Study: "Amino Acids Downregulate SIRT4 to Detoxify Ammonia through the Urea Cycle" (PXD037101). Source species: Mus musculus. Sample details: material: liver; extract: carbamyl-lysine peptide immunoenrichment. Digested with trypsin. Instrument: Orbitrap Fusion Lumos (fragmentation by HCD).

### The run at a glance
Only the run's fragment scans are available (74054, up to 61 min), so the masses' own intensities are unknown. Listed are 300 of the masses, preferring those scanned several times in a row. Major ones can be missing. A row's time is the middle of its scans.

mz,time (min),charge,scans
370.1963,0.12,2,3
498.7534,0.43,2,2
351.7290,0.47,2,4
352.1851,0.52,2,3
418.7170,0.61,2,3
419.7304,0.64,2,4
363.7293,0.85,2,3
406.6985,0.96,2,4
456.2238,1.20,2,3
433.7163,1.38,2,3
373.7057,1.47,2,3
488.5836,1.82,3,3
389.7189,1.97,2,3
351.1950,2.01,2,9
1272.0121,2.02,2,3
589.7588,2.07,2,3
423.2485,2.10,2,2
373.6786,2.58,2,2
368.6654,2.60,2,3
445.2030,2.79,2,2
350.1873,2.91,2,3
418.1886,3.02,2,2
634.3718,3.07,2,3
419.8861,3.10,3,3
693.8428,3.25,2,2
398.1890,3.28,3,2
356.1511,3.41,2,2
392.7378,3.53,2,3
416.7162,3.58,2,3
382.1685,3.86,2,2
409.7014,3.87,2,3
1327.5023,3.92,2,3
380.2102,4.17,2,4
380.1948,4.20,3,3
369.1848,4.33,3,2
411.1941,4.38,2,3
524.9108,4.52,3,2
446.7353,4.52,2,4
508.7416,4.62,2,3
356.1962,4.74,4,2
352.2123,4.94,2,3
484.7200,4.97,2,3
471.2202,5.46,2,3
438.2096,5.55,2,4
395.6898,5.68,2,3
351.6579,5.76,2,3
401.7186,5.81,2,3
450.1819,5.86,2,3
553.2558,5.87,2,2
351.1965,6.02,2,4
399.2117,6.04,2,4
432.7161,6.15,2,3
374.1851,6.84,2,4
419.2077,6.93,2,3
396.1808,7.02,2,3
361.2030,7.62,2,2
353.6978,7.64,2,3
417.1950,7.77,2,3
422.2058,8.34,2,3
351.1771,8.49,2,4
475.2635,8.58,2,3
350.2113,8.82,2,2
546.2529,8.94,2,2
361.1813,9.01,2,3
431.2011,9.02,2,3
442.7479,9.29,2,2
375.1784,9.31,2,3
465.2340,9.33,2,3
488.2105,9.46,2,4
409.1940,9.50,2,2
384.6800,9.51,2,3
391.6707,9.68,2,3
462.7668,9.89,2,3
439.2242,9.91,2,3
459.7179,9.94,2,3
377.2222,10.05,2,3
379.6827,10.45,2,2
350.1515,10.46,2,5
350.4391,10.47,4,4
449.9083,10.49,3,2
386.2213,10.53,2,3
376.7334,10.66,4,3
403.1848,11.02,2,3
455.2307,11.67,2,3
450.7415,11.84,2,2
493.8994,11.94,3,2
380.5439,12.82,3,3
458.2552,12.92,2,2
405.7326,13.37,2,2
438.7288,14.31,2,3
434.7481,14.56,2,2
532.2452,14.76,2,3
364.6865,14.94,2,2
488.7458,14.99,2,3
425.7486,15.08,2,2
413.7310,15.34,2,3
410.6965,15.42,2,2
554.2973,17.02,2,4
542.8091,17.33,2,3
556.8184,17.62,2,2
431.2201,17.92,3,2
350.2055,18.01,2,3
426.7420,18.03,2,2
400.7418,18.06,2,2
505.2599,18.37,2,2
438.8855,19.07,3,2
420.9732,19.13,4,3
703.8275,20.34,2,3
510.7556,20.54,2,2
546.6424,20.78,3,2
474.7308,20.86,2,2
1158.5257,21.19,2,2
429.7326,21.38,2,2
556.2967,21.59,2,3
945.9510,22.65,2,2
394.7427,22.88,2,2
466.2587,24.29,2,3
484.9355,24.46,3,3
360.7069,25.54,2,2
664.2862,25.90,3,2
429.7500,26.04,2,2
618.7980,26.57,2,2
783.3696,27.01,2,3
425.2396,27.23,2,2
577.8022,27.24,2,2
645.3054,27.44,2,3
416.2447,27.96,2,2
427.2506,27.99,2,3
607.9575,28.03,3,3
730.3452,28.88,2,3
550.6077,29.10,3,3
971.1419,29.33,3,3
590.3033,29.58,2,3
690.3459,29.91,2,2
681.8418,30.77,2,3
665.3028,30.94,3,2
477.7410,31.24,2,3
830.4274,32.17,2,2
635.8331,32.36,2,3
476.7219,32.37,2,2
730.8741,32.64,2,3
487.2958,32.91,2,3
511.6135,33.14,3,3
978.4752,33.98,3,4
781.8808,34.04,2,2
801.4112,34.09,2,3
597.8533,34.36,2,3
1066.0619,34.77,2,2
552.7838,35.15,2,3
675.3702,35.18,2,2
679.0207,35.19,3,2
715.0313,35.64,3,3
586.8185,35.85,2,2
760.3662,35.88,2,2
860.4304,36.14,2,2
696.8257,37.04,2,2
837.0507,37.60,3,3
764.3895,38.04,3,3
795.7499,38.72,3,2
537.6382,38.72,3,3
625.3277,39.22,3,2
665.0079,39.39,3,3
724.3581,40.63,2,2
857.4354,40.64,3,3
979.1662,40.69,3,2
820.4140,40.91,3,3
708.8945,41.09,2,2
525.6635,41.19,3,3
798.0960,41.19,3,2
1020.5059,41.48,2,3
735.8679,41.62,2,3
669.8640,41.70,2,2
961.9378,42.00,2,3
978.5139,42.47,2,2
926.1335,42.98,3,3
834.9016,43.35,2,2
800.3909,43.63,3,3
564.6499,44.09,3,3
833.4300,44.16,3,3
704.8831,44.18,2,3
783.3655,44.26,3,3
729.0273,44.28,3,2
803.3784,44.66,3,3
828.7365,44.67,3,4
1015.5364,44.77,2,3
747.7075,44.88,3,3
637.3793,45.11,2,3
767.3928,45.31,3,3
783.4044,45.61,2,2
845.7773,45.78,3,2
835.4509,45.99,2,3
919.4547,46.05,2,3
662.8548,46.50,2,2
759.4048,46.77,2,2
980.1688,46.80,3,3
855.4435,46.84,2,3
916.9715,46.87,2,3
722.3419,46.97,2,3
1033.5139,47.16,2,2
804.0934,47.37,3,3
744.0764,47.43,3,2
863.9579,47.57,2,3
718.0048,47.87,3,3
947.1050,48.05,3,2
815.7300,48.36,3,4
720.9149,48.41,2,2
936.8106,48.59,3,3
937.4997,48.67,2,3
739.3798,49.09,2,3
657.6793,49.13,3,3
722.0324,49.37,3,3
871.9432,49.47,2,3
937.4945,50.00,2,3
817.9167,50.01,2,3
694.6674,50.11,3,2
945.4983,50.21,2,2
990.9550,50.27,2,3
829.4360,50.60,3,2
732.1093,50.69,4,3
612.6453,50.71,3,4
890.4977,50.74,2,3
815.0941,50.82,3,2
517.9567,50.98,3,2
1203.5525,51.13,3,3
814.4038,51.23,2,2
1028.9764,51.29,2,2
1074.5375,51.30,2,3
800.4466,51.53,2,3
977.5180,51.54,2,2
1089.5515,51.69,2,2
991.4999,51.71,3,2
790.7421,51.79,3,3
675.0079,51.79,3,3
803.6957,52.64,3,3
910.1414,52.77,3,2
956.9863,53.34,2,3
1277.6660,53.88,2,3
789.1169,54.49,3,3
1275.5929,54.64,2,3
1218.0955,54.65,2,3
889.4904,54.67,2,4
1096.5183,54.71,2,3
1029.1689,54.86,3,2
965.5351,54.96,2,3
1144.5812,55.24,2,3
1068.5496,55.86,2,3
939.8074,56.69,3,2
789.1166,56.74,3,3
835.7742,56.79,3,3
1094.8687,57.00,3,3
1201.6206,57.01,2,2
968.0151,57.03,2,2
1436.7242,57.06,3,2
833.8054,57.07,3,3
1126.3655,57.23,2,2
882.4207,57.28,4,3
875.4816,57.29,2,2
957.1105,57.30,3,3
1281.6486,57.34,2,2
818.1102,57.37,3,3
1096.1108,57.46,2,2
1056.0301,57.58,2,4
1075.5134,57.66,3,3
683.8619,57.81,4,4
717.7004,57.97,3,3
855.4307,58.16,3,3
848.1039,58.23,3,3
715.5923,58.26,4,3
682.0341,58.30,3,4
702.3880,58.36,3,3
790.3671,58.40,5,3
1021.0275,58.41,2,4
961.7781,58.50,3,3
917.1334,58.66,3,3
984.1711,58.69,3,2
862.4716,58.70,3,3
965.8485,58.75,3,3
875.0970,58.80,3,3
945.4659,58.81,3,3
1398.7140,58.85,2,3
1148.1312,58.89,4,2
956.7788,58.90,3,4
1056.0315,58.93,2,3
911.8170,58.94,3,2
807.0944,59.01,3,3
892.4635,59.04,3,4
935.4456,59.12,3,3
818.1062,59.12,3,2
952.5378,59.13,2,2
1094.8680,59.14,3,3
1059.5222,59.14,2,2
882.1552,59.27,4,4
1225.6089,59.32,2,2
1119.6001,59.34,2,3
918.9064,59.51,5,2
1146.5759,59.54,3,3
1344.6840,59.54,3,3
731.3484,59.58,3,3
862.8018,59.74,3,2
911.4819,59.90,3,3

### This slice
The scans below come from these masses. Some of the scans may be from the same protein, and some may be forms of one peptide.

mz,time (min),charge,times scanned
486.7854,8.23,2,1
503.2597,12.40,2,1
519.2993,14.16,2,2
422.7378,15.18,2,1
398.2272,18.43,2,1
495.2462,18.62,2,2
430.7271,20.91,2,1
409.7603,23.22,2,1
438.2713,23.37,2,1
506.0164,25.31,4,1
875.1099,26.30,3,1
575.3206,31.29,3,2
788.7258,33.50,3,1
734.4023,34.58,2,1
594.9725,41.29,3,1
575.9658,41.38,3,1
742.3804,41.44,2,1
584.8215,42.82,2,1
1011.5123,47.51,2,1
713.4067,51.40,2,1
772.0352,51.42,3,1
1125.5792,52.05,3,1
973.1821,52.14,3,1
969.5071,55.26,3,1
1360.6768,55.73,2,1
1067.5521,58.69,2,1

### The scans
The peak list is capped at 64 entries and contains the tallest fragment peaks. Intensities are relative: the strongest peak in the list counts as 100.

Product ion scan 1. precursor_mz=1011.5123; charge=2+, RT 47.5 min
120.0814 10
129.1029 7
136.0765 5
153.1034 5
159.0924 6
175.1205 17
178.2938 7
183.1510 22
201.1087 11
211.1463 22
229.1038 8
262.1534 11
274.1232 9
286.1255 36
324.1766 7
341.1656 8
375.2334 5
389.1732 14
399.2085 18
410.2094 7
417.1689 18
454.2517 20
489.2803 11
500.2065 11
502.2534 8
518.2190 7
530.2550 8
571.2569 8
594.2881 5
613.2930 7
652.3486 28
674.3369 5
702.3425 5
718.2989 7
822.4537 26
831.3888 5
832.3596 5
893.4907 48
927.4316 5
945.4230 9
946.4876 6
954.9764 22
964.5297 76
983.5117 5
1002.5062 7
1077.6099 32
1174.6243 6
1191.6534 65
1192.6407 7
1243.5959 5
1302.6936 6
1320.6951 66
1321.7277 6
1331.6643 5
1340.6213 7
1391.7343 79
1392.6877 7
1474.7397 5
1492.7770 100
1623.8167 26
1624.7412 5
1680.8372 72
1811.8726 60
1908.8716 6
Matched peaks: 175.1205 [y1 +R], 262.1534 [y2 +S], 375.2334 [y3 +I], 489.2803 [y4 +N], 652.3486 [y5 +Y], 822.4537 [y6 +K(ac)], 893.4907 [y7 +A], 964.5297 [y8 +A], 1077.6099 [y9 +L], 1191.6534 [y10 +N], 1320.6951 [y11 +E], 1391.7343 [y12 +A], 1492.7770 [y13 +T], 1623.8167 [y14 +M], 1680.8372 [y15 +G], 1811.8726 [y16 +M], 954.9764 [y17 2+ +P], 211.1463 [b2 +LP], 399.2085 [b4 +MG], 530.2550 [b5 +M], 702.3425 [b7 +TA], 831.3888 [b8 +E], 945.4230 [b9 +N], 1174.6243 [y10-NH3], 1302.6936 [y11-H2O], 324.1766 [b3-H2O], 613.2930 [b6-H2O], 183.1510 [a2], 502.2534 [a5], 674.3369 [a7], 1002.5062 [prec-H2O 2+], 201.1087 [PM-CO internal], 229.1038 [PM internal], 286.1255 [PMG internal], 136.0765 [imm Y]
Peptide: LPMGMTAENLAAK(ac)YNISR - strong, 90%

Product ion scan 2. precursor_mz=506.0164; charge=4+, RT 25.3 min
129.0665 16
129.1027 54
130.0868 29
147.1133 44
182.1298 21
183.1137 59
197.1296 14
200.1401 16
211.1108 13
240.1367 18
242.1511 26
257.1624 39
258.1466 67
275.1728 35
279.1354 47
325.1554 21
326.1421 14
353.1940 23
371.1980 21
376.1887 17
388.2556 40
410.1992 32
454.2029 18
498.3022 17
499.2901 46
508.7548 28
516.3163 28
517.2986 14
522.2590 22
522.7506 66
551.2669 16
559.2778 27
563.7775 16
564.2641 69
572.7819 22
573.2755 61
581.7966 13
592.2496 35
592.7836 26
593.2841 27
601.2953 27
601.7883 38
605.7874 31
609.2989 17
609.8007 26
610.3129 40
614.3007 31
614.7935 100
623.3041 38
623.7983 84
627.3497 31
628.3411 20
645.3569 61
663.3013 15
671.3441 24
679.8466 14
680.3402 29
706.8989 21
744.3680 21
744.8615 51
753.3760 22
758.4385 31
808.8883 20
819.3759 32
Matched peaks: 147.1133 [y1 +K], 275.1728 [y2 +Q], 388.2556 [y3 +L], 516.3163 [y4 +Q], 645.3569 [y5 +E], 758.4385 [y6 +L], 706.8989 [y12 2+], 753.3760 [b13 2+], 129.1027 [y1-H2O], 130.0868 [y1-NH3], 257.1624 [y2-H2O], 258.1466 [y2-NH3], 498.3022 [y4-H2O], 499.2901 [y4-NH3], 627.3497 [y5-H2O], 628.3411 [y5-NH3], 211.1108 [b2-NH3], 325.1554 [b3-H2O], 819.3759 [b7-NH3], 522.2590 [b9-H2O 2+], 522.7506 [b9-NH3 2+], 572.7819 [b10-H2O 2+], 573.2755 [b10-NH3 2+], 623.3041 [b11-H2O 2+], 623.7983 [b11-NH3 2+], 679.8466 [b12-H2O 2+], 680.3402 [b12-NH3 2+], 744.3680 [b13-H2O 2+], 744.8615 [b13-NH3 2+], 808.8883 [b14-NH3 2+], 200.1401 [a2], 242.1511 [QL internal]
Peptide: QVDEHARPQTTLEQLQK - strong, 90%

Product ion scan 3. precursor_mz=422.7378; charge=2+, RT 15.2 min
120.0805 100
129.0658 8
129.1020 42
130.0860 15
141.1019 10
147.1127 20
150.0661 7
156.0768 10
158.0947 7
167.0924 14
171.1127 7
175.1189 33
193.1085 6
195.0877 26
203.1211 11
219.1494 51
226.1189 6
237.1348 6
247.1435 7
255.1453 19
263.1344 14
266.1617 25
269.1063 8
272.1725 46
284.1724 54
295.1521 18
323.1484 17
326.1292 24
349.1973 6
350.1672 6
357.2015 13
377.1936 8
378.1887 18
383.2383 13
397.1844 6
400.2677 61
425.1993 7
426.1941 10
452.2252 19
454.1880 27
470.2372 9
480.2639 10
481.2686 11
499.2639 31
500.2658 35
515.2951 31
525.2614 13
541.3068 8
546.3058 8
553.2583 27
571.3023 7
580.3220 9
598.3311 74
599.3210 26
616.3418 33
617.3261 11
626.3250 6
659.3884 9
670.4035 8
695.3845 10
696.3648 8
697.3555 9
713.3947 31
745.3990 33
Matched peaks: 147.1127 [y1 +K], 284.1724 [y2 +H], 383.2383 [y3 +V], 541.3068 [y5 +GT], 598.3311 [y6 +G], 745.3990 [y7 +F], 247.1435 [b2 +VF], 129.1020 [y1-H2O], 130.0860 [y1-NH3], 266.1617 [y2-H2O], 580.3220 [y6-H2O], 219.1494 [a2], 120.0805 [imm F]
Peptide: VFGGTVHK - very strong, 99%

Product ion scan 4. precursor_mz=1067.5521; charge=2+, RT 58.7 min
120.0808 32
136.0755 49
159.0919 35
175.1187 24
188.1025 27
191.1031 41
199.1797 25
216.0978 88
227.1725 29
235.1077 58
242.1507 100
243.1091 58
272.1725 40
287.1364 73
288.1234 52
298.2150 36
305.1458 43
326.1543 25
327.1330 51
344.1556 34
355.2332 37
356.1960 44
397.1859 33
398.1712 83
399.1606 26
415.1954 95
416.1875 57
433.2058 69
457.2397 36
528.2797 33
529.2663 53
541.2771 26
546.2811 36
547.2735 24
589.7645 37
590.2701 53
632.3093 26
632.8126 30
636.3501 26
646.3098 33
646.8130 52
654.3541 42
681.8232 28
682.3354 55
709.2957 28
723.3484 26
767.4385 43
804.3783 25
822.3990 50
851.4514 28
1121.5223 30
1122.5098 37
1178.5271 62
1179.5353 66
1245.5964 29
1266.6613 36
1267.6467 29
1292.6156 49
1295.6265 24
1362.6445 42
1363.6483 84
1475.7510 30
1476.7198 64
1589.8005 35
Matched peaks: 191.1031 [y2 +TA], 305.1458 [y3 +N], 433.2058 [y4 +Q], 546.2811 [y5 +I], 235.1077 [b2 +YA], 709.2957 [b7], 1121.5223 [b12], 1178.5271 [b13 +G], 1362.6445 [b15 +IA], 1475.7510 [b16 +L], 287.1364 [y3-H2O], 288.1234 [y3-NH3], 415.1954 [y4-H2O], 528.2797 [y5-H2O], 529.2663 [y5-NH3], 804.3783 [b8-H2O], 216.0978 [GSA internal], 242.1507 [GIA internal], 243.1091 [GGQ internal], 298.2150 [IAL internal], 344.1556 [QNT internal], 355.2332 [IIQ internal], 356.1960 [IQN internal], 457.2397 [IQNT internal], 136.0755 [imm Y], 1179.5353 [b13 13C]
Peptide: YAVGSAC(cam)IGGGQGIALIIQNTA - strong, 90%

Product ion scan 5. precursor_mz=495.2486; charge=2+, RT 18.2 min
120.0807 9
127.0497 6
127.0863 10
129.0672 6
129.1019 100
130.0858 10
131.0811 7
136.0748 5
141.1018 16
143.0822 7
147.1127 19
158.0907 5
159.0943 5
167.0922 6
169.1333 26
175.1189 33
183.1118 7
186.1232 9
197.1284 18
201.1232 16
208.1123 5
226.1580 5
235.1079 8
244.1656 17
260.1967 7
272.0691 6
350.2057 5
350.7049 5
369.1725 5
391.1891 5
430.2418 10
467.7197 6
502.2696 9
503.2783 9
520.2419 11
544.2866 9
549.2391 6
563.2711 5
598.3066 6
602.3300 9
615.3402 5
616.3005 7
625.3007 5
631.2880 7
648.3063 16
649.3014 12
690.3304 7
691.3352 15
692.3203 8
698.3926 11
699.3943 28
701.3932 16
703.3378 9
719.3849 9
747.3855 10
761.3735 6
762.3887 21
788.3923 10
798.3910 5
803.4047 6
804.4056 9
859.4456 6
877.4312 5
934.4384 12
Matched peaks: 175.1189 [y1 +R], 391.1891 [y3 +SE], 520.2419 [y4 +E], 648.3063 [y5 +Q], 761.3735 [y6 +L], 158.0907 [y1-NH3], 201.1232 [a2]
Peptide: EVLQESER - strong, 85%

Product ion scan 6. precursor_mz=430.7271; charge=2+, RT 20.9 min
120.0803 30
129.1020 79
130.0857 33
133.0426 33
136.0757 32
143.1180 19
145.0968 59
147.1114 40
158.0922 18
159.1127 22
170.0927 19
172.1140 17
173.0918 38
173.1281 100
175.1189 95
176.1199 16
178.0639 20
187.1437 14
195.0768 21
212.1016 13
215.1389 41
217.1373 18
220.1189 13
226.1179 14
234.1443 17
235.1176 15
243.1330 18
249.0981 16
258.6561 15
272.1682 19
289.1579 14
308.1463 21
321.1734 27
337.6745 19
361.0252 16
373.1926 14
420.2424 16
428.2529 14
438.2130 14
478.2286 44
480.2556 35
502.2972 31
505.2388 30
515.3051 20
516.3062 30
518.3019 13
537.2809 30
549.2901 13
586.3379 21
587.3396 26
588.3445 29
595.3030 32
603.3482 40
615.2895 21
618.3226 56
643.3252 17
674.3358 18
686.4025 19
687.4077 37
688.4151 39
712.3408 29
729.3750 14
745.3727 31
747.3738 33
Matched peaks: 175.1189 [y1 +R], 289.1579 [y2 +N], 505.2388 [y4 +SE], 618.3226 [y5 +L], 747.3738 [y6 +E], 243.1330 [b2 +LE], 158.0922 [y1-NH3], 215.1389 [a2], 176.1199 [y1 13C]
Peptide: LELSENR - moderate, 75%

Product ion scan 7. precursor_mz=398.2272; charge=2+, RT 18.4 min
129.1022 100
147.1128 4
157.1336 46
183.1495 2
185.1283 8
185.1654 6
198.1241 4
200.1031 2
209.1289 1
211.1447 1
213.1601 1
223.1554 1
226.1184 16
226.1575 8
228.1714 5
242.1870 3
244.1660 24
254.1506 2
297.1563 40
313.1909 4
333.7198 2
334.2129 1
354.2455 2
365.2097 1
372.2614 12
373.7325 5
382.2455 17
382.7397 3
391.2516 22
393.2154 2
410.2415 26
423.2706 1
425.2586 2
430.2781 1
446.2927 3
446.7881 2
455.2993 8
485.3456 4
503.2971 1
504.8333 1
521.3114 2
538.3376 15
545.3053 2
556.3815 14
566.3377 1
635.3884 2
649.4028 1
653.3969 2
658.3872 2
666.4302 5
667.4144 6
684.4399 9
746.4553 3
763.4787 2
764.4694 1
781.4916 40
Matched peaks: none made
Peptide: unknown

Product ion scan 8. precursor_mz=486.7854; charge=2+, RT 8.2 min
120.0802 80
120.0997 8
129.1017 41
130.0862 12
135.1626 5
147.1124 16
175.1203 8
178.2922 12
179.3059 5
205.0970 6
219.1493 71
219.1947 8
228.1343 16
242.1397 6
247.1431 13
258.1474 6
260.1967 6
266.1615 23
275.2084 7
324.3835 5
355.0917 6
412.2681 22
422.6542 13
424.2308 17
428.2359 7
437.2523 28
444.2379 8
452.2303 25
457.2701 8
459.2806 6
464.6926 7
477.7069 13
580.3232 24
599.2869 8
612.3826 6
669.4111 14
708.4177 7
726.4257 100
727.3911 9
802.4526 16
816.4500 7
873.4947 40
Against scan 3, this peptide measures about 128.10 Da heavier. The peaks in common include that scan's b2 and y1. Shifted by that mass: that scan's y2 to 412.2681 (y3 here), y5 to 669.4111 (y6 here), y6 to 726.4257 (y7 here), y7 to 873.4947 (y8 here).
Matched peaks: 147.1124 [y1 +K], 275.2084 [y2 +K], 412.2681 [y3 +H], 612.3826 [y5 +TV], 669.4111 [y6 +G], 726.4257 [y7 +G], 873.4947 [y8 +F], 437.2523 [y8 2+], 247.1431 [b2 +VF], 129.1017 [y1-H2O], 130.0862 [y1-NH3], 708.4177 [y7-H2O], 219.1493 [a2], 205.0970 [FG internal], 258.1474 [GTV internal], 266.1615 [HK internal], 120.0802 [imm F]
Peptide: VFGGTVHKK - very strong, 99%

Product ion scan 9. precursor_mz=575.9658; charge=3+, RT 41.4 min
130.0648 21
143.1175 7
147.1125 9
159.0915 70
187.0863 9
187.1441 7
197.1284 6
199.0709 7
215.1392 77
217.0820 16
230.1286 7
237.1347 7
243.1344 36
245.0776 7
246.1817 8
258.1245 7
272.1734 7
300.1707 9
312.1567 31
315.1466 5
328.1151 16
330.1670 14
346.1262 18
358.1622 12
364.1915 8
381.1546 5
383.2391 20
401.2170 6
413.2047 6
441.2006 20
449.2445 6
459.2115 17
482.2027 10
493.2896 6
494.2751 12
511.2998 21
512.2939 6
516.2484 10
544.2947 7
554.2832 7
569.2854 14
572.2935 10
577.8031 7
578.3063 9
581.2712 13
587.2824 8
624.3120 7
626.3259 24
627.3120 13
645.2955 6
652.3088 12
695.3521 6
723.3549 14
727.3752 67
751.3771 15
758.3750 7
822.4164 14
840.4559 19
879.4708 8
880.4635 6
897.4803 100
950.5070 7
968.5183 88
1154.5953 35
Matched peaks: 147.1125 [y1 +K], 246.1817 [y2 +V], 383.2391 [y3 +H], 511.2998 [y4 +Q], 626.3259 [y5 +D], 727.3752 [y6 +T], 364.1915 [y6 2+], 840.4559 [y7 +L], 897.4803 [y8 +G], 449.2445 [y8 2+], 968.5183 [y9 +A], 1154.5953 [y10 +W], 577.8031 [y10 2+], 243.1344 [b2 +LE], 358.1622 [b3 +D], 459.2115 [b4 +T], 572.2935 [b5 +L], 758.3750 [b6 +W], 493.2896 [y4-H2O], 494.2751 [y4-NH3], 879.4708 [y8-H2O], 950.5070 [y9-H2O], 569.2854 [y10-NH3 2+], 441.2006 [b4-H2O], 554.2832 [b5-H2O], 215.1392 [a2], 330.1670 [a3], 544.2947 [a5], 199.0709 [DT-H2O internal], 217.0820 [DT internal], 230.1286 [WA-CO internal], 237.1347 [HV internal], 245.0776 [ED internal], 258.1245 [WA internal], 300.1707 [LW internal], 315.1466 [WAG internal], 328.1151 [EDT-H2O internal], 346.1262 [EDT internal], 381.1546 [DQH internal], 401.2170 [TLW internal], 482.2027 [TDQH internal], 516.2484 [DTLW internal], 159.0915 [imm W], 578.3063 [y10 2+ 13C]
Peptide: LEDTLWAGLTDQHVK - very strong, 99%

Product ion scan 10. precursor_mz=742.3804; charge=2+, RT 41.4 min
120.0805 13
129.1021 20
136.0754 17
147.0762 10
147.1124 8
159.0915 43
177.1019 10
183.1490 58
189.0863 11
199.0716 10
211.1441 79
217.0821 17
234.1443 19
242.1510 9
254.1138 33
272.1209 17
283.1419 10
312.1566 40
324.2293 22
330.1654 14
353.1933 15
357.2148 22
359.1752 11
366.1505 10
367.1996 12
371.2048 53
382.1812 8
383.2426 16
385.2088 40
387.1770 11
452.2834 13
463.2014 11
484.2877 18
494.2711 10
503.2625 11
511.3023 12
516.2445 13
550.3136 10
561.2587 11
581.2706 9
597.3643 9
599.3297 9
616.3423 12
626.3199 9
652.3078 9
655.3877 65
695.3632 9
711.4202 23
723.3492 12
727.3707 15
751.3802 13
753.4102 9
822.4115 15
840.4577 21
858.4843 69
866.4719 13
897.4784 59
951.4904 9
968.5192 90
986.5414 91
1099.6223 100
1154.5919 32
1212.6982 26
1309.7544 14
Compared with scan 9, this peptide measures about 242.13 Da lighter. The peaks in common include that scan's y3, y4, y5, y6, y7, y8, y9 and y10. Moved by the same mass: that scan's b4 to 217.0821 (b2 here), b5 to 330.1654 (b3 here), b6 to 516.2445 (b4 here).
Matched peaks: 147.1124 [y1 +K], 383.2426 [y3 +HV], 511.3023 [y4 +Q], 626.3199 [y5 +D], 727.3707 [y6 +T], 840.4577 [y7 +L], 897.4784 [y8 +G], 968.5192 [y9 +A], 1154.5919 [y10 +W], 217.0821 [b2 +DT], 330.1654 [b3 +L], 516.2445 [b4 +W], 129.1021 [y1-H2O], 494.2711 [y4-NH3], 951.4904 [y9-NH3], 199.0716 [b2-H2O], 312.1566 [b3-H2O], 189.0863 [a2], 242.1510 [AGL internal], 371.2048 [LWA internal], 159.0915 [imm W]
Peptide: DTLWAGLTDQHVK - very strong, 99%

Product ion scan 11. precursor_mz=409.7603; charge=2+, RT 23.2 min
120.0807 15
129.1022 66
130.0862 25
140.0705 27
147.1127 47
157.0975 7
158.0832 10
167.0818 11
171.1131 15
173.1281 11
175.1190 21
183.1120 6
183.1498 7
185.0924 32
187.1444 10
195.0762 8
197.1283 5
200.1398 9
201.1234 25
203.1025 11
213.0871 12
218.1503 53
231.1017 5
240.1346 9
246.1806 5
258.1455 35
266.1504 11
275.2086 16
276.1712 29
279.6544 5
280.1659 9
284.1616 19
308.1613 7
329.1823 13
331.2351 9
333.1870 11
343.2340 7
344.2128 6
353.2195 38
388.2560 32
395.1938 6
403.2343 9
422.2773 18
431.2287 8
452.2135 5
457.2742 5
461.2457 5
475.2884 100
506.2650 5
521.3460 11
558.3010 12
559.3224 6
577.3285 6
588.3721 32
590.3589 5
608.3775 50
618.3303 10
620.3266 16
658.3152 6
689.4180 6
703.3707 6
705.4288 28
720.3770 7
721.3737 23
Matched peaks: 147.1127 [y1 +K], 275.2086 [y2 +K], 422.2773 [y3 +F], 521.3460 [y4 +V], 608.3775 [y5 +S], 705.4288 [y6 +P], 353.2195 [y6 2+], 129.1022 [y1-H2O], 130.0862 [y1-NH3], 344.2128 [y6-H2O 2+], 280.1659 [b3-H2O], 183.1498 [a2], 266.1504 [PSV-H2O internal], 284.1616 [PSV internal], 431.2287 [PSVF internal], 559.3224 [PSVFK internal], 120.0807 [imm F]
Peptide: LPSVFKK - very strong, 99%

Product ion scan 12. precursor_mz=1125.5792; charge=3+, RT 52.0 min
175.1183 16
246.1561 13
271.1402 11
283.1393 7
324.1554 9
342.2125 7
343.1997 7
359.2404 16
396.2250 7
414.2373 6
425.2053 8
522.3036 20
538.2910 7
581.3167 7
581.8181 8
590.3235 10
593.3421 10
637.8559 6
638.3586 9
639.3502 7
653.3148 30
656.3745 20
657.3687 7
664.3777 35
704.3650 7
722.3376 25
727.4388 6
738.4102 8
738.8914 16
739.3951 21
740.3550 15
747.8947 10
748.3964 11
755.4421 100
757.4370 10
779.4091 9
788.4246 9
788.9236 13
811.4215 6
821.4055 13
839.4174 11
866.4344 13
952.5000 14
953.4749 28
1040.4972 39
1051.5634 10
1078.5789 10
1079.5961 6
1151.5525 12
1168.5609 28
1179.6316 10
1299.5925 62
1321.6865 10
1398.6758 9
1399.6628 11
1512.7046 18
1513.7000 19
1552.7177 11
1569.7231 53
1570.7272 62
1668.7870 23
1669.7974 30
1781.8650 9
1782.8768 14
Matched peaks: 175.1183 [y1 +R], 246.1561 [y2 +A], 359.2404 [y3 +L], 522.3036 [y4 +Y], 593.3421 [y5 +A], 664.3777 [y6 +A], 779.4091 [y7 +D], 866.4344 [y8 +S], 953.4749 [y9 +S], 1040.4972 [y10 +S], 1168.5609 [y11 +Q], 1299.5925 [y12 +M], 1398.6758 [y13 +V], 1512.7046 [y14 +N], 1569.7231 [y15 +G], 1668.7870 [y16 +V], 1781.8650 [y17 +I], 343.1997 [b4], 414.2373 [b5 +A], 656.3745 [b7 +GK(cam)], 755.4421 [b8 +V], 1078.5789 [b11 +PPE], 1179.6316 [b12 +T], 590.3235 [b12 2+], 704.3650 [b14 2+ +ID], 747.8947 [b15 2+ +S], 342.2125 [y3-NH3], 425.2053 [y8-NH3 2+], 1151.5525 [y11-NH3], 1552.7177 [y15-NH3], 396.2250 [b5-H2O], 638.3586 [b7-H2O], 639.3502 [b7-NH3], 738.4102 [b8-NH3], 581.3167 [b12-H2O 2+], 581.8181 [b12-NH3 2+], 637.8559 [b13-H2O 2+], 738.8914 [b15-H2O 2+], 788.4246 [b16-H2O 2+], 788.9236 [b16-NH3 2+], 271.1402 [VGN internal], 324.1554 [PPE internal], 538.2910 [PPETI internal], 653.3148 [PPETID internal], 739.3951 [b15-H2O 2+ 13C], 748.3964 [b15 2+ 13C], 1513.7000 [y14 13C], 1570.7272 [y15 13C], 1669.7974 [y16 13C], 1782.8768 [y17 13C]
Peptide: AALSAGK(cam)VPPETIDSVIVGNVMQSSSDAAYLAR - moderate, 75%

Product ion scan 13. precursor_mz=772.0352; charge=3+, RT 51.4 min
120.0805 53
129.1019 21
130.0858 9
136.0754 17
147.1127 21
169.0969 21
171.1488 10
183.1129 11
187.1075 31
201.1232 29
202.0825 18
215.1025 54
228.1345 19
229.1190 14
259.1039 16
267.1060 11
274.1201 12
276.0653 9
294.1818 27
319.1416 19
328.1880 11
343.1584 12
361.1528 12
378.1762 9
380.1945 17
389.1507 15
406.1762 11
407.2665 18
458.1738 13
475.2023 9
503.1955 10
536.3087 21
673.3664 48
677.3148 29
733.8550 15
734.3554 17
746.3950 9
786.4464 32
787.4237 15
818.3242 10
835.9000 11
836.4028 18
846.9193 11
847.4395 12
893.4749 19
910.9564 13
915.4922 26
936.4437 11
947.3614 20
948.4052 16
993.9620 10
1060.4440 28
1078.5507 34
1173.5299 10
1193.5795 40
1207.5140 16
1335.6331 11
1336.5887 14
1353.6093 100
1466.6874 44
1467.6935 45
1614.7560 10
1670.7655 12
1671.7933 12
Matched peaks: none made
Peptide: none found
Part of the spectrum fits: VDLNSNGFIC(cam)DYELHELFK, 3+, precursor 771.70. Ions: 147.1127 [y1], 215.1025 [b2], 294.1818 [y2], 328.1880 [b3], 407.2665 [y3], 536.3087 [y4], 673.3664 [y5], 786.4464 [y6], 915.4922 [y7], 1078.5507 [y8], 1193.5795 [y9], 1353.6093 [y10]

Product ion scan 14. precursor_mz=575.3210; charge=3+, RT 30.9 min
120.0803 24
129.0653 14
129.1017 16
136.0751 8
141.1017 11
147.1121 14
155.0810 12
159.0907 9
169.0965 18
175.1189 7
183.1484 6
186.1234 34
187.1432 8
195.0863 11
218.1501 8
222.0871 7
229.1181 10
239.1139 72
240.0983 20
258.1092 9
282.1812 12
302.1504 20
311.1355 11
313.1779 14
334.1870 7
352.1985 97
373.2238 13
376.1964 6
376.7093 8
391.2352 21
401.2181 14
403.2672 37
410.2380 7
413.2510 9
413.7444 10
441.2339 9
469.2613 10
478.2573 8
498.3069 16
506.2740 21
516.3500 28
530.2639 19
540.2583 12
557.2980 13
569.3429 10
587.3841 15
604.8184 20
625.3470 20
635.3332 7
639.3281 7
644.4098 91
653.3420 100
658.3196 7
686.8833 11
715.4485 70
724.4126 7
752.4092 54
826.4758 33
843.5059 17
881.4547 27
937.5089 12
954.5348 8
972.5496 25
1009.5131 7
Matched peaks: 147.1121 [y1 +K], 218.1501 [y2 +A], 403.2672 [y3 +K(cam)], 516.3500 [y4 +L], 587.3841 [y5 +A], 644.4098 [y6 +G], 715.4485 [y7 +A], 843.5059 [y8 +Q], 972.5496 [y9 +E], 686.8833 [y13 2+], 239.1139 [b2 +TH], 352.1985 [b3 +L], 506.2740 [b5 +PG], 653.3420 [b6 +F], 752.4092 [b7 +V], 376.7093 [b7 2+], 881.4547 [b8 +E], 441.2339 [b8 2+], 1009.5131 [b9 +Q], 129.1017 [y1-H2O], 826.4758 [y8-NH3], 413.7444 [y8-NH3 2+], 954.5348 [y9-H2O], 334.1870 [b3-H2O], 635.3332 [b6-H2O], 625.3470 [a6], 724.4126 [a7], 129.0653 [AG internal], 155.0810 [PG internal], 229.1181 [VE internal], 240.0983 [EQ-H2O internal], 258.1092 [EQ internal], 302.1504 [PGF internal], 401.2181 [PGFV internal], 530.2639 [PGFVE internal], 658.3196 [PGFVEQ internal], 120.0803 [imm F]
Peptide: THLPGFVEQAGALK(cam)AK - strong, 90%

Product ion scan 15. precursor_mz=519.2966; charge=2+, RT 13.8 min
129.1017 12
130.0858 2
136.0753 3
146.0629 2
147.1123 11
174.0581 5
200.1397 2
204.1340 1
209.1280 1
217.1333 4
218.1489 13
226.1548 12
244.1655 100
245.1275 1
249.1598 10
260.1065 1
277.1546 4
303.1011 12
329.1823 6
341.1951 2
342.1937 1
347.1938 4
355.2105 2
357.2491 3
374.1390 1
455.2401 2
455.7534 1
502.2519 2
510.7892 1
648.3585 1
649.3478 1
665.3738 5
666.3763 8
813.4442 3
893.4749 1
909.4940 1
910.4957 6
Matched peaks: 147.1123 [y1 +K], 204.1340 [y2 +G], 341.1951 [y3 +H], 455.2401 [y4 +N], 665.3738 [y6 +PI], 909.4940 [y8 +PF], 226.1548 [b2 +KP], 129.1017 [y1-H2O], 130.0858 [y1-NH3], 209.1280 [b2-NH3], 355.2105 [b3-H2O], 510.7892 [prec-NH3 2+]
Peptide: KPFPINHGK - very strong, 99%

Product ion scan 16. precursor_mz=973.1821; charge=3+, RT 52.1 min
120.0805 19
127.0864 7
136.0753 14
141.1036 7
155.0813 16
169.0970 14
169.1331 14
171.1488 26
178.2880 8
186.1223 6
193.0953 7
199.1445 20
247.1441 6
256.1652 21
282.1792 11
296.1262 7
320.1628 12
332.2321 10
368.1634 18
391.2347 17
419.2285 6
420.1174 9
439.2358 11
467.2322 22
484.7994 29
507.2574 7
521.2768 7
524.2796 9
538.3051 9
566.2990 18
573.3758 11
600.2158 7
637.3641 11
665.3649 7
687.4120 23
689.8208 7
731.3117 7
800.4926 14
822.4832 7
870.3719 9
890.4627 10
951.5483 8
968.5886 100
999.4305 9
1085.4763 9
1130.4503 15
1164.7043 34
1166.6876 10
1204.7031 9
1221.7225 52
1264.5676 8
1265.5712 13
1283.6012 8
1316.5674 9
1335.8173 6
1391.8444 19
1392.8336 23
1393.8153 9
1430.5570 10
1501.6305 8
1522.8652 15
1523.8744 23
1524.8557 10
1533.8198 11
Matched peaks: 332.2321 [y2 +K(cam)K], 573.3758 [y5 +GAL], 687.4120 [y6 +N], 800.4926 [y7 +I], 968.5886 [y9 +PA], 484.7994 [y9 2+], 1164.7043 [y11 +PV], 1221.7225 [y12 +G], 1391.8444 [y14 +GI], 1522.8652 [y15 +M], 199.1445 [b2 +VV], 256.1652 [b3 +G], 419.2285 [b4 +Y], 566.2990 [b5 +F], 665.3649 [b6 +V], 951.5483 [y9-NH3], 1204.7031 [y12-NH3], 1264.5676 [b12-H2O], 171.1488 [a2], 391.2347 [a4], 538.3051 [a5], 127.0864 [GP-CO internal], 141.1036 [PA-CO internal], 155.0813 [GP internal], 169.0970 [PA internal], 247.1441 [FV internal], 282.1792 [PAI internal], 320.1628 [VGY internal], 420.1174 [SGC(cam)D internal], 467.2322 [VGYF internal], 524.2796 [PAINGA internal], 120.0805 [imm F], 136.0753 [imm Y], 1523.8744 [y15 13C]
Peptide: VVGYFVSGC(cam)DPTIMGIGPVPAINGALK(cam)K - moderate, 65% or VVGYFVSGC(cam)DPTIMGIGPVPAINGALKK(cam) - very weak, 5%

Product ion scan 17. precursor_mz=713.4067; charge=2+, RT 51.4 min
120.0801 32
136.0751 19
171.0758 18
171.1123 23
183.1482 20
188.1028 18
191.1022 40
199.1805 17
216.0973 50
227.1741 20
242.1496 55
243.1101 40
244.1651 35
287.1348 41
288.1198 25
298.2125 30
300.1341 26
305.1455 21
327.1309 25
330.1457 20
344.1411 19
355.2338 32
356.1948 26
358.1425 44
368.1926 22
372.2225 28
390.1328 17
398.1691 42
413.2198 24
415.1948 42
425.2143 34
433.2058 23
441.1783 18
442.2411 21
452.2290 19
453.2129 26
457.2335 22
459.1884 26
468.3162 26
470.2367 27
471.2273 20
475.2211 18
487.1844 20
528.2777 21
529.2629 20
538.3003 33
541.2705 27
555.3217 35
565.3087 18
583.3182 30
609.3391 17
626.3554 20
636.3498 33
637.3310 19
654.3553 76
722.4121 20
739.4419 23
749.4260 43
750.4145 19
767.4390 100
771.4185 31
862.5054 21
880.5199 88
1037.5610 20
Relative to scan 4, this peptide measures about 708.29 Da lighter. Recurring here: that scan's y2, y3 and y4. Shifted by that mass: that scan's b13 to 470.2367 (b6 here), b15 to 654.3553 (b8 here).
Matched peaks: 191.1022 [y2 +TA], 305.1455 [y3 +N], 433.2058 [y4 +Q], 171.1123 [b2 +IG], 470.2367 [b6], 583.3182 [b7 +I], 654.3553 [b8 +A], 767.4390 [b9 +L], 880.5199 [b10 +I], 287.1348 [y3-H2O], 288.1198 [y3-NH3], 415.1948 [y4-H2O], 528.2777 [y5-H2O], 529.2629 [y5-NH3], 452.2290 [b6-H2O], 453.2129 [b6-NH3], 565.3087 [b7-H2O], 636.3498 [b8-H2O], 637.3310 [b8-NH3], 749.4260 [b9-H2O], 750.4145 [b9-NH3], 862.5054 [b10-H2O], 442.2411 [a6], 555.3217 [a7], 739.4419 [a9], 188.1028 [NT-CO internal], 199.1805 [LI-CO internal], 216.0973 [NT internal], 227.1741 [LI internal], 242.1496 [IQ internal], 243.1101 [QN internal], 298.2125 [IAL internal], 355.2338 [IIQ internal], 356.1948 [IQN internal], 468.3162 [LIIQ internal]
Peptide: IGGGQGIALIIQNTA - very strong, 99%

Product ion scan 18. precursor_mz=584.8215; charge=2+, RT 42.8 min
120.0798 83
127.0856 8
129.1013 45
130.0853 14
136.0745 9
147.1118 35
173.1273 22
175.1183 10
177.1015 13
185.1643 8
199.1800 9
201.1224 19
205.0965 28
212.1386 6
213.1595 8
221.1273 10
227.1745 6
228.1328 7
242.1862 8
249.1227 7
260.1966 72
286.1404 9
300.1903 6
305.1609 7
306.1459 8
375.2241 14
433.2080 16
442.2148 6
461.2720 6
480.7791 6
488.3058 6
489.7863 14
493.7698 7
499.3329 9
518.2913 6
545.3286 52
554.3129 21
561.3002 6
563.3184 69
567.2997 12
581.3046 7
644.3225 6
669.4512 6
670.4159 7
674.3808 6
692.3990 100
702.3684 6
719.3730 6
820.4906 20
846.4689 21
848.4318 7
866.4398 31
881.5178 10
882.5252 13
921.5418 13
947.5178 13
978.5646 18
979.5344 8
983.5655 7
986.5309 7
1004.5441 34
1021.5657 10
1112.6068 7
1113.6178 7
Matched peaks: none made
Peptide: not identified

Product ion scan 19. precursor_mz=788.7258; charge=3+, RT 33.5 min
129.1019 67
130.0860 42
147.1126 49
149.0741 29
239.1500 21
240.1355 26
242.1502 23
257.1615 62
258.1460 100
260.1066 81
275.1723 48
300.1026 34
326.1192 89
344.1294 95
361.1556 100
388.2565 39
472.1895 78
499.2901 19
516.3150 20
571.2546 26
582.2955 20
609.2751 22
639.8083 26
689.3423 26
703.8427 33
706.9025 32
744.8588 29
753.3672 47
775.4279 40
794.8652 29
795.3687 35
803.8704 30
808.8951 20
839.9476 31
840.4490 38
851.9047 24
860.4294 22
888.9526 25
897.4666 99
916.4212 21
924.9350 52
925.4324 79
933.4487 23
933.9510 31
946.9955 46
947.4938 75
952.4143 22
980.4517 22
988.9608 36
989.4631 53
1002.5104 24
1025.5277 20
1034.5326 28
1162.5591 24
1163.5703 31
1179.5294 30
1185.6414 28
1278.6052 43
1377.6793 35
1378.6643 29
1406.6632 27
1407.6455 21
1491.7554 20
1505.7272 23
Against scan 2, the neutral mass is about 343.12 Da heavier. The peaks in common include scan 2's y1, y2, y3, y4 and y12 2+. Moved by the same mass, divided by the ion's charge: that scan's b13 2+ to 924.9350 (b16 2+ here).
Matched peaks: 147.1126 [y1 +K], 275.1723 [y2 +Q], 388.2565 [y3 +L], 516.3150 [y4 +Q], 1185.6414 [y10], 706.9025 [y12 2+ +AR], 775.4279 [y13 2+ +H], 839.9476 [y14 2+ +E], 897.4666 [y15 2+ +D], 946.9955 [y16 2+ +V], 344.1294 [b3 +(pyro)-QTM], 472.1895 [b4 +Q], 571.2546 [b5 +V], 1179.5294 [b10], 803.8704 [b14 2+], 924.9350 [b16 2+ +LE], 988.9608 [b17 2+ +Q], 129.1019 [y1-H2O], 130.0860 [y1-NH3], 257.1615 [y2-H2O], 258.1460 [y2-NH3], 499.2901 [y4-NH3], 888.9526 [y15-NH3 2+], 1002.5104 [y17-NH3 2+], 326.1192 [b3-H2O], 794.8652 [b14-H2O 2+], 795.3687 [b14-NH3 2+], 851.9047 [b15-NH3 2+], 916.4212 [b16-NH3 2+], 980.4517 [b17-NH3 2+], 242.1502 [QL internal], 260.1066 [MQ internal], 361.1556 [TMQ internal], 840.4490 [y14 2+ 13C], 925.4324 [b16 2+ 13C], 947.4938 [y16 2+ 13C], 989.4631 [b17 2+ 13C]
Peptide: (pyro)-QTMQVDEHARPQTTLEQLQK - very strong, 99%

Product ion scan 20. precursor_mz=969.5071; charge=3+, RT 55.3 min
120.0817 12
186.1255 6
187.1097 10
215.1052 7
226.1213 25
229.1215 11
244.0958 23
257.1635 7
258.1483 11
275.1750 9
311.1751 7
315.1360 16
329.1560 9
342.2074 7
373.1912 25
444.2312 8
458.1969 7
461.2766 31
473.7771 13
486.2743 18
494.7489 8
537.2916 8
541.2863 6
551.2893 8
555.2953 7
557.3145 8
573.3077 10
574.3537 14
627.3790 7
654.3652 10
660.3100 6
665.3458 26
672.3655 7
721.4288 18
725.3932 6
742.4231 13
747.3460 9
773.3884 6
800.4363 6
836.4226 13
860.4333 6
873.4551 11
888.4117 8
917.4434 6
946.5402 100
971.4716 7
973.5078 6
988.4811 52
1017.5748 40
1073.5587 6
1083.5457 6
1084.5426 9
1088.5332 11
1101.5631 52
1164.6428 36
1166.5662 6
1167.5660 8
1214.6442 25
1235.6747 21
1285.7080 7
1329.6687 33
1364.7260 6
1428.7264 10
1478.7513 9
Matched peaks: 275.1750 [y2 +QK], 461.2766 [y4 +SV], 574.3537 [y5 +L], 721.4288 [y6 +F], 946.5402 [y8 +PQ], 473.7771 [y8 2+], 1017.5748 [y9 +A], 1164.6428 [y10 +F], 1235.6747 [y11 +A], 1364.7260 [y12 +E], 1478.7513 [y13 +N], 627.3790 [b6], 742.4231 [b7 +D], 873.4551 [b8 +M], 988.4811 [b9 +D], 494.7489 [b9 2+], 1101.5631 [b10 +L], 551.2893 [b10 2+], 1214.6442 [b11 +I], 1329.6687 [b12 +D], 665.3458 [b12 2+], 1428.7264 [b13 +V], 836.4226 [b15 2+ +NE], 257.1635 [y2-H2O], 258.1483 [y2-NH3], 311.1751 [b4-H2O], 725.3932 [b7-NH3], 1083.5457 [b10-H2O], 1084.5426 [b10-NH3], 187.1097 [SV internal], 215.1052 [DV internal], 226.1213 [PQ internal], 229.1215 [DL internal], 244.0958 [NE internal], 373.1912 [PQF internal], 486.2743 [PQFL internal], 573.3077 [PQFLS internal], 120.0817 [imm F]
Peptide: AGLSLK(cam)DMDLIDVNEAFAPQFLSVQK - moderate, 70%

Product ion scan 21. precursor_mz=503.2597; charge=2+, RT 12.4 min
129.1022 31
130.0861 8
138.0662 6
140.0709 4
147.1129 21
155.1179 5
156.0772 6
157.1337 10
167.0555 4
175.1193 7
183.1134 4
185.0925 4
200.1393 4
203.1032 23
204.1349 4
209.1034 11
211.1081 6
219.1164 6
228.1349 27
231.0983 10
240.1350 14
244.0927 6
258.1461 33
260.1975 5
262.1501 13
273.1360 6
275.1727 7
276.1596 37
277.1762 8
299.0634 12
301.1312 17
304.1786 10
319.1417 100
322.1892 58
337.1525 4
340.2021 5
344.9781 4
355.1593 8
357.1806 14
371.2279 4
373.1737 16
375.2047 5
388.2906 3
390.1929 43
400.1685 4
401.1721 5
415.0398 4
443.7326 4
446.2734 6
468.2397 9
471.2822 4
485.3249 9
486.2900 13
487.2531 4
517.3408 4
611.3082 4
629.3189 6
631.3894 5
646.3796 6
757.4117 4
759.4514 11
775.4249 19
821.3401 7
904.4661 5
Matched peaks: 147.1129 [y1 +K], 260.1975 [y2 +I], 388.2906 [y3 +K], 517.3408 [y4 +E], 646.3796 [y5 +E], 775.4249 [y6 +E], 904.4661 [y7 +E], 231.0983 [b2 +TE], 129.1022 [y1-H2O], 130.0861 [y1-NH3], 757.4117 [y6-H2O], 443.7326 [y7-H2O 2+], 203.1032 [a2]
Peptide: TEEEEKIK - strong, 90%

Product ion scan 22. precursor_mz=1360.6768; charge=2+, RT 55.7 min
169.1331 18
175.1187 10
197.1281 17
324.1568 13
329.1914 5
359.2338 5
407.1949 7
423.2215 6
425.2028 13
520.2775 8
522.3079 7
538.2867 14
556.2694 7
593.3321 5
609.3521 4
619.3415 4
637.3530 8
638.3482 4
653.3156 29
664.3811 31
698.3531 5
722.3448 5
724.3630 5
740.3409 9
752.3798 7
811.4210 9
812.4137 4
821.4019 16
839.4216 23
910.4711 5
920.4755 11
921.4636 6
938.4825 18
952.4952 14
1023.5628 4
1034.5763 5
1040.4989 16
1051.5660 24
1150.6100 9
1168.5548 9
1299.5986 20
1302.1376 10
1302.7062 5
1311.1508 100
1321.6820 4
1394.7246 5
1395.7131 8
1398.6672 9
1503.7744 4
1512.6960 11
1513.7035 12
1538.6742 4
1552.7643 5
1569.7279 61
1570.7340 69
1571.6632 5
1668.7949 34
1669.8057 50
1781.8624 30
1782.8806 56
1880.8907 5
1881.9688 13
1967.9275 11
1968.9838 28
Matched peaks: 175.1187 [y1 +R], 359.2338 [y3 +LA], 522.3079 [y4 +Y], 593.3321 [y5 +A], 664.3811 [y6 +A], 1040.4989 [y10], 1168.5548 [y11 +Q], 1299.5986 [y12 +M], 1398.6672 [y13 +V], 1513.7035 [y14 +N(deam)], 1570.7340 [y15 +G], 1669.8057 [y16 +V], 1782.8806 [y17 +I], 1881.9688 [y18 +V], 1968.9838 [y19 +S], 1311.1508 [y25 2+], 197.1281 [b2 +VP], 423.2215 [b4 +PE], 637.3530 [b6 +TI], 752.3798 [b7 +D], 839.4216 [b8 +S], 938.4825 [b9 +V], 1051.5660 [b10 +I], 1552.7643 [b15], 1302.1376 [y25-H2O 2+], 619.3415 [b6-H2O], 821.4019 [b8-H2O], 920.4755 [b9-H2O], 169.1331 [a2], 811.4210 [a8], 324.1568 [PPE internal], 425.2028 [PPET internal], 538.2867 [PPETI internal], 653.3156 [PPETID internal]
Peptide: VPPETIDSVIVGN(deam)VMQSSSDAAYLAR - strong, 90%

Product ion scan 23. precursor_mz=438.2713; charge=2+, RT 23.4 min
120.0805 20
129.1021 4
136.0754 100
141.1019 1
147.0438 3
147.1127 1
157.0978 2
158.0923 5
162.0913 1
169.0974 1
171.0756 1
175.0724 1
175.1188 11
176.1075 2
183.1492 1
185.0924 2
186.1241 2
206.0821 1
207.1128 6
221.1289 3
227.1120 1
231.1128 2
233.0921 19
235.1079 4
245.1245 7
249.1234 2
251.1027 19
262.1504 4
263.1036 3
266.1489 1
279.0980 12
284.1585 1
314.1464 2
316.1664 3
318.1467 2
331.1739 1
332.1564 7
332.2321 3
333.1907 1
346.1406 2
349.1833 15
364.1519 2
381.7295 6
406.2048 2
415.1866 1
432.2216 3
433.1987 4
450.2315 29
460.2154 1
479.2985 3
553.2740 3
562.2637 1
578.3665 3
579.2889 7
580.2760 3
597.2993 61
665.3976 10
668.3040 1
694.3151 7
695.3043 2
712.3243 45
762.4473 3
Matched peaks: 147.1127 [y1 +K], 332.2321 [y2 +K(cam)], 479.2985 [y3 +F], 578.3665 [y4 +V], 665.3976 [y5 +S], 762.4473 [y6 +P], 381.7295 [y6 2+], 129.1021 [y1-H2O], 183.1492 [a2], 120.0805 [imm F]
Peptide: LPSVFK(cam)K - weak, 40%

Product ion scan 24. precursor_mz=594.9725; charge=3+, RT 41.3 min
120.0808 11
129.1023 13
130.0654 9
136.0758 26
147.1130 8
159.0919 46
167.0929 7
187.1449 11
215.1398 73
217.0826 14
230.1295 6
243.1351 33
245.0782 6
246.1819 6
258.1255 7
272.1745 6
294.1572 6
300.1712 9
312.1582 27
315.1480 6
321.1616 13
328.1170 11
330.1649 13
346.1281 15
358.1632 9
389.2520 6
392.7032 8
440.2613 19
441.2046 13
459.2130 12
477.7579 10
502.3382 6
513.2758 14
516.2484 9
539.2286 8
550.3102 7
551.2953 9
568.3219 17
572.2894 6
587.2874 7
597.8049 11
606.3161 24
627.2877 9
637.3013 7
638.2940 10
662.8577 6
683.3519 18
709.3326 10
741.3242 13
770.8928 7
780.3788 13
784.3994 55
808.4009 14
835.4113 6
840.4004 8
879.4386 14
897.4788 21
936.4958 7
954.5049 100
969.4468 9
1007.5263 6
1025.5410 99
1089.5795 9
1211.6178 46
Compared with scan 9, the neutral mass is about 57.02 Da heavier. Shared peaks include scan 9's b2, b3, b4, b5, y1 and y2. Moved by the same mass, divided by the ion's charge: that scan's y3 to 440.2613, y4 to 568.3219, y5 to 683.3519, y6 to 784.3994, y6 2+ to 392.7032.
Matched peaks: 147.1130 [y1 +K], 246.1819 [y2 +V], 440.2613 [y3 +H(cam)], 568.3219 [y4 +Q], 683.3519 [y5 +D], 784.3994 [y6 +T], 392.7032 [y6 2+], 897.4788 [y7 +L], 954.5049 [y8 +G], 477.7579 [y8 2+], 1025.5410 [y9 +A], 513.2758 [y9 2+], 1211.6178 [y10 +W], 606.3161 [y10 2+], 662.8577 [y11 2+ +L], 770.8928 [y13 2+ +DT], 835.4113 [y14 2+ +E], 243.1351 [b2 +LE], 358.1632 [b3 +D], 459.2130 [b4 +T], 572.2894 [b5 +L], 129.1023 [y1-H2O], 550.3102 [y4-H2O], 551.2953 [y4-NH3], 936.4958 [y8-H2O], 1007.5263 [y9-H2O], 597.8049 [y10-NH3 2+], 441.2046 [b4-H2O], 215.1398 [a2], 330.1649 [a3], 217.0826 [DT internal], 230.1295 [WA-CO internal], 245.0782 [ED internal], 258.1255 [WA internal], 272.1745 [LW-CO internal], 294.1572 [H(cam)V internal], 300.1712 [LW internal], 315.1480 [WAG internal], 328.1170 [EDT-H2O internal], 346.1281 [EDT internal], 516.2484 [DTLW internal], 159.0919 [imm W]
Peptide: LEDTLWAGLTDQH(cam)VK - strong, 90%

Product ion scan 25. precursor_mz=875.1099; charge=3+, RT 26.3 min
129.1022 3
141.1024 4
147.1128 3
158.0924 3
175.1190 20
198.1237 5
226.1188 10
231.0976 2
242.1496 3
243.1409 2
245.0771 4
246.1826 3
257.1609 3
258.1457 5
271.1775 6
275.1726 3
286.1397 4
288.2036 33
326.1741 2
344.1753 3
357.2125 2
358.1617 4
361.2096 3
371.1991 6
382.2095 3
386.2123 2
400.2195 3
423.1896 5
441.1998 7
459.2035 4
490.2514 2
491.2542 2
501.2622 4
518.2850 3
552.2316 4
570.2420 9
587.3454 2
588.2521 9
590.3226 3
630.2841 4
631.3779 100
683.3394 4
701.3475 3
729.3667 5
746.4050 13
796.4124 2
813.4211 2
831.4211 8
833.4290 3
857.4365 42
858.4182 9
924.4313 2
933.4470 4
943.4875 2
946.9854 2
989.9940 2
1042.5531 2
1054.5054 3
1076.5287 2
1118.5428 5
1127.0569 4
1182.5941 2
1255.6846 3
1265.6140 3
Matched peaks: 147.1128 [y1 +K], 275.1726 [y2 +Q], 946.9854 [y16 2+], 1076.5287 [y18 2+ +MQ], 1127.0569 [y19 2+ +T], 243.1409 [b2 +GK(cam)], 371.1991 [b3 +Q], 933.4470 [b16 2+], 989.9940 [b17 2+ +L], 1054.5054 [b18 2+ +E], 1118.5428 [b19 2+ +Q], 129.1022 [y1-H2O], 257.1609 [y2-H2O], 258.1457 [y2-NH3], 943.4875 [y8-NH3], 831.4211 [y14-NH3 2+], 1182.5941 [y20-NH3 2+], 226.1188 [b2-NH3], 924.4313 [b16-H2O 2+]
Peptide: GK(cam)QTMQVDEHARPQTTLEQLQK - weak, 40%

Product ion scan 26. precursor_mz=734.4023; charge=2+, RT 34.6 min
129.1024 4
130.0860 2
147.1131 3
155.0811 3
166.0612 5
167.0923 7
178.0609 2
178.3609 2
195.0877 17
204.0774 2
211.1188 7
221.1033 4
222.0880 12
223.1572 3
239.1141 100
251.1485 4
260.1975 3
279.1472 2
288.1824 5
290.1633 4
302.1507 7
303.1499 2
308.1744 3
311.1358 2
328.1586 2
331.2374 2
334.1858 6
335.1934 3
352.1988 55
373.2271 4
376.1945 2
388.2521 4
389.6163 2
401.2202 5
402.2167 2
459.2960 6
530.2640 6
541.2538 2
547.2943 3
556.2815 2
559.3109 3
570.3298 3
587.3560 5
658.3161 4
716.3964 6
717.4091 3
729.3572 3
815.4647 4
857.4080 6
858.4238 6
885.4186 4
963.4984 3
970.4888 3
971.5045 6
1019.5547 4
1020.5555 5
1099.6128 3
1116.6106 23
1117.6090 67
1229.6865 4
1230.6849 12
Against scan 14, the neutral mass is about 256.15 Da lighter. Recurring here: that scan's b2, b3 and y1. Moved by the same mass: that scan's y4 to 260.1975 (y2 here), y5 to 331.2374 (y3 here), y6 to 388.2521 (y4 here), y7 to 459.2960 (y5 here), y8 to 587.3560 (y6 here).
Matched peaks: 147.1131 [y1 +K], 260.1975 [y2 +L], 331.2374 [y3 +A], 388.2521 [y4 +G], 459.2960 [y5 +A], 587.3560 [y6 +Q], 716.3964 [y7 +E], 815.4647 [y8 +V], 1019.5547 [y10 +GF], 1116.6106 [y11 +P], 1229.6865 [y12 +L], 239.1141 [b2 +TH], 352.1988 [b3 +L], 129.1024 [y1-H2O], 130.0860 [y1-NH3], 570.3298 [y6-NH3], 221.1033 [b2-H2O], 334.1858 [b3-H2O], 211.1188 [a2], 155.0811 [PG internal], 223.1572 [HL-CO internal], 251.1485 [HL internal], 302.1507 [PGF internal], 401.2202 [PGFV internal], 530.2640 [PGFVE internal], 1020.5555 [y10 13C]
Peptide: THLPGFVEQAGALK - very strong, 99%

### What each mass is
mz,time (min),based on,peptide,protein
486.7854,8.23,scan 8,VFGGTVHKK,Gmps
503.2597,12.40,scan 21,TEEEEKIK,Uchl3 (or a close relative)
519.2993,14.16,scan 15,KPFPINHGK,Uchl3 (or a close relative)
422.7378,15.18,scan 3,VFGGTVHK,Gmps
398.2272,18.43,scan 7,unknown,-
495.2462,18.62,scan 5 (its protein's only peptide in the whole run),EVLQESER,Tmpo (rests on one peptide)
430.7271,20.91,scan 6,LELSENR (uncertain),"Anp32a (or a close relative), if the peptide is right"
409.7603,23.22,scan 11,LPSVFKK,Acaa2
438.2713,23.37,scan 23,LPSVFK(cam)K (only a guess),"Acaa2, if the peptide is right"
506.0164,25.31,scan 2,QVDEHARPQTTLEQLQK,Acaa2
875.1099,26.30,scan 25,GK(cam)QTMQVDEHARPQTTLEQLQK (only a guess),"Acaa2, if the peptide is right"
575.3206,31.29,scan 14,THLPGFVEQAGALK(cam)AK,Prdx5
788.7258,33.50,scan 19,(pyro)-QTMQVDEHARPQTTLEQLQK,Acaa2
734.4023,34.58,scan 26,THLPGFVEQAGALK,Prdx5
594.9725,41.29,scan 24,LEDTLWAGLTDQH(cam)VK,Acaa2
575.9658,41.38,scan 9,LEDTLWAGLTDQHVK,Acaa2
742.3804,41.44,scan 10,DTLWAGLTDQHVK,Acaa2
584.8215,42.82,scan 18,unknown,-
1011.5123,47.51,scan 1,LPMGMTAENLAAK(ac)YNISR,Acaa2
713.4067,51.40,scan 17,IGGGQGIALIIQNTA,Acaa2
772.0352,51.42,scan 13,unknown,-
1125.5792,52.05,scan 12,AALSAGK(cam)VPPETIDSVIVGNVMQSSSDAAYLAR (uncertain),"Acaa2, if the peptide is right"
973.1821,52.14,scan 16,VVGYFVSGC(cam)DPTIMGIGPVPAINGALK(cam)K (uncertain),"Acaa2, if the peptide is right"
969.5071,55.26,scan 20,AGLSLK(cam)DMDLIDVNEAFAPQFLSVQK (uncertain),"Acaa2, if the peptide is right"
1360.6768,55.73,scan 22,VPPETIDSVIVGN(deam)VMQSSSDAAYLAR,Acaa2
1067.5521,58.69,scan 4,YAVGSAC(cam)IGGGQGIALIIQNTA,Acaa2

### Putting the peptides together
- Scans 1, 2, 4, 9, 10, 11, 17, 19, 22 and 24: 9 peptides of 3-ketoacyl-CoA thiolase, mitochondrial (Acaa2, Q8BWT1). These scans cover residues 46-71, 144-176, 215-241 and 376-397 of its 397 residues. Scans 12, 16, 20, 23 and 25 may belong here too.
- Scans 3 and 8: 2 peptides of GMP synthase [glutamine-hydrolyzing] (Gmps, Q3THK7). These scans cover residues 113-121 of its 693 residues.
- Scans 14 and 26: 2 peptides of Peroxiredoxin-5, mitochondrial (Prdx5, P99029). These scans cover residues 99-114 of its 210 residues.
- Scans 15 and 21: 2 peptides of Ubiquitin carboxyl-terminal hydrolase isozyme L3 (Uchl3, Q9JKB1). These scans cover residues 67-74 and 187-195 of its 230 residues. Each could also come from a close relative.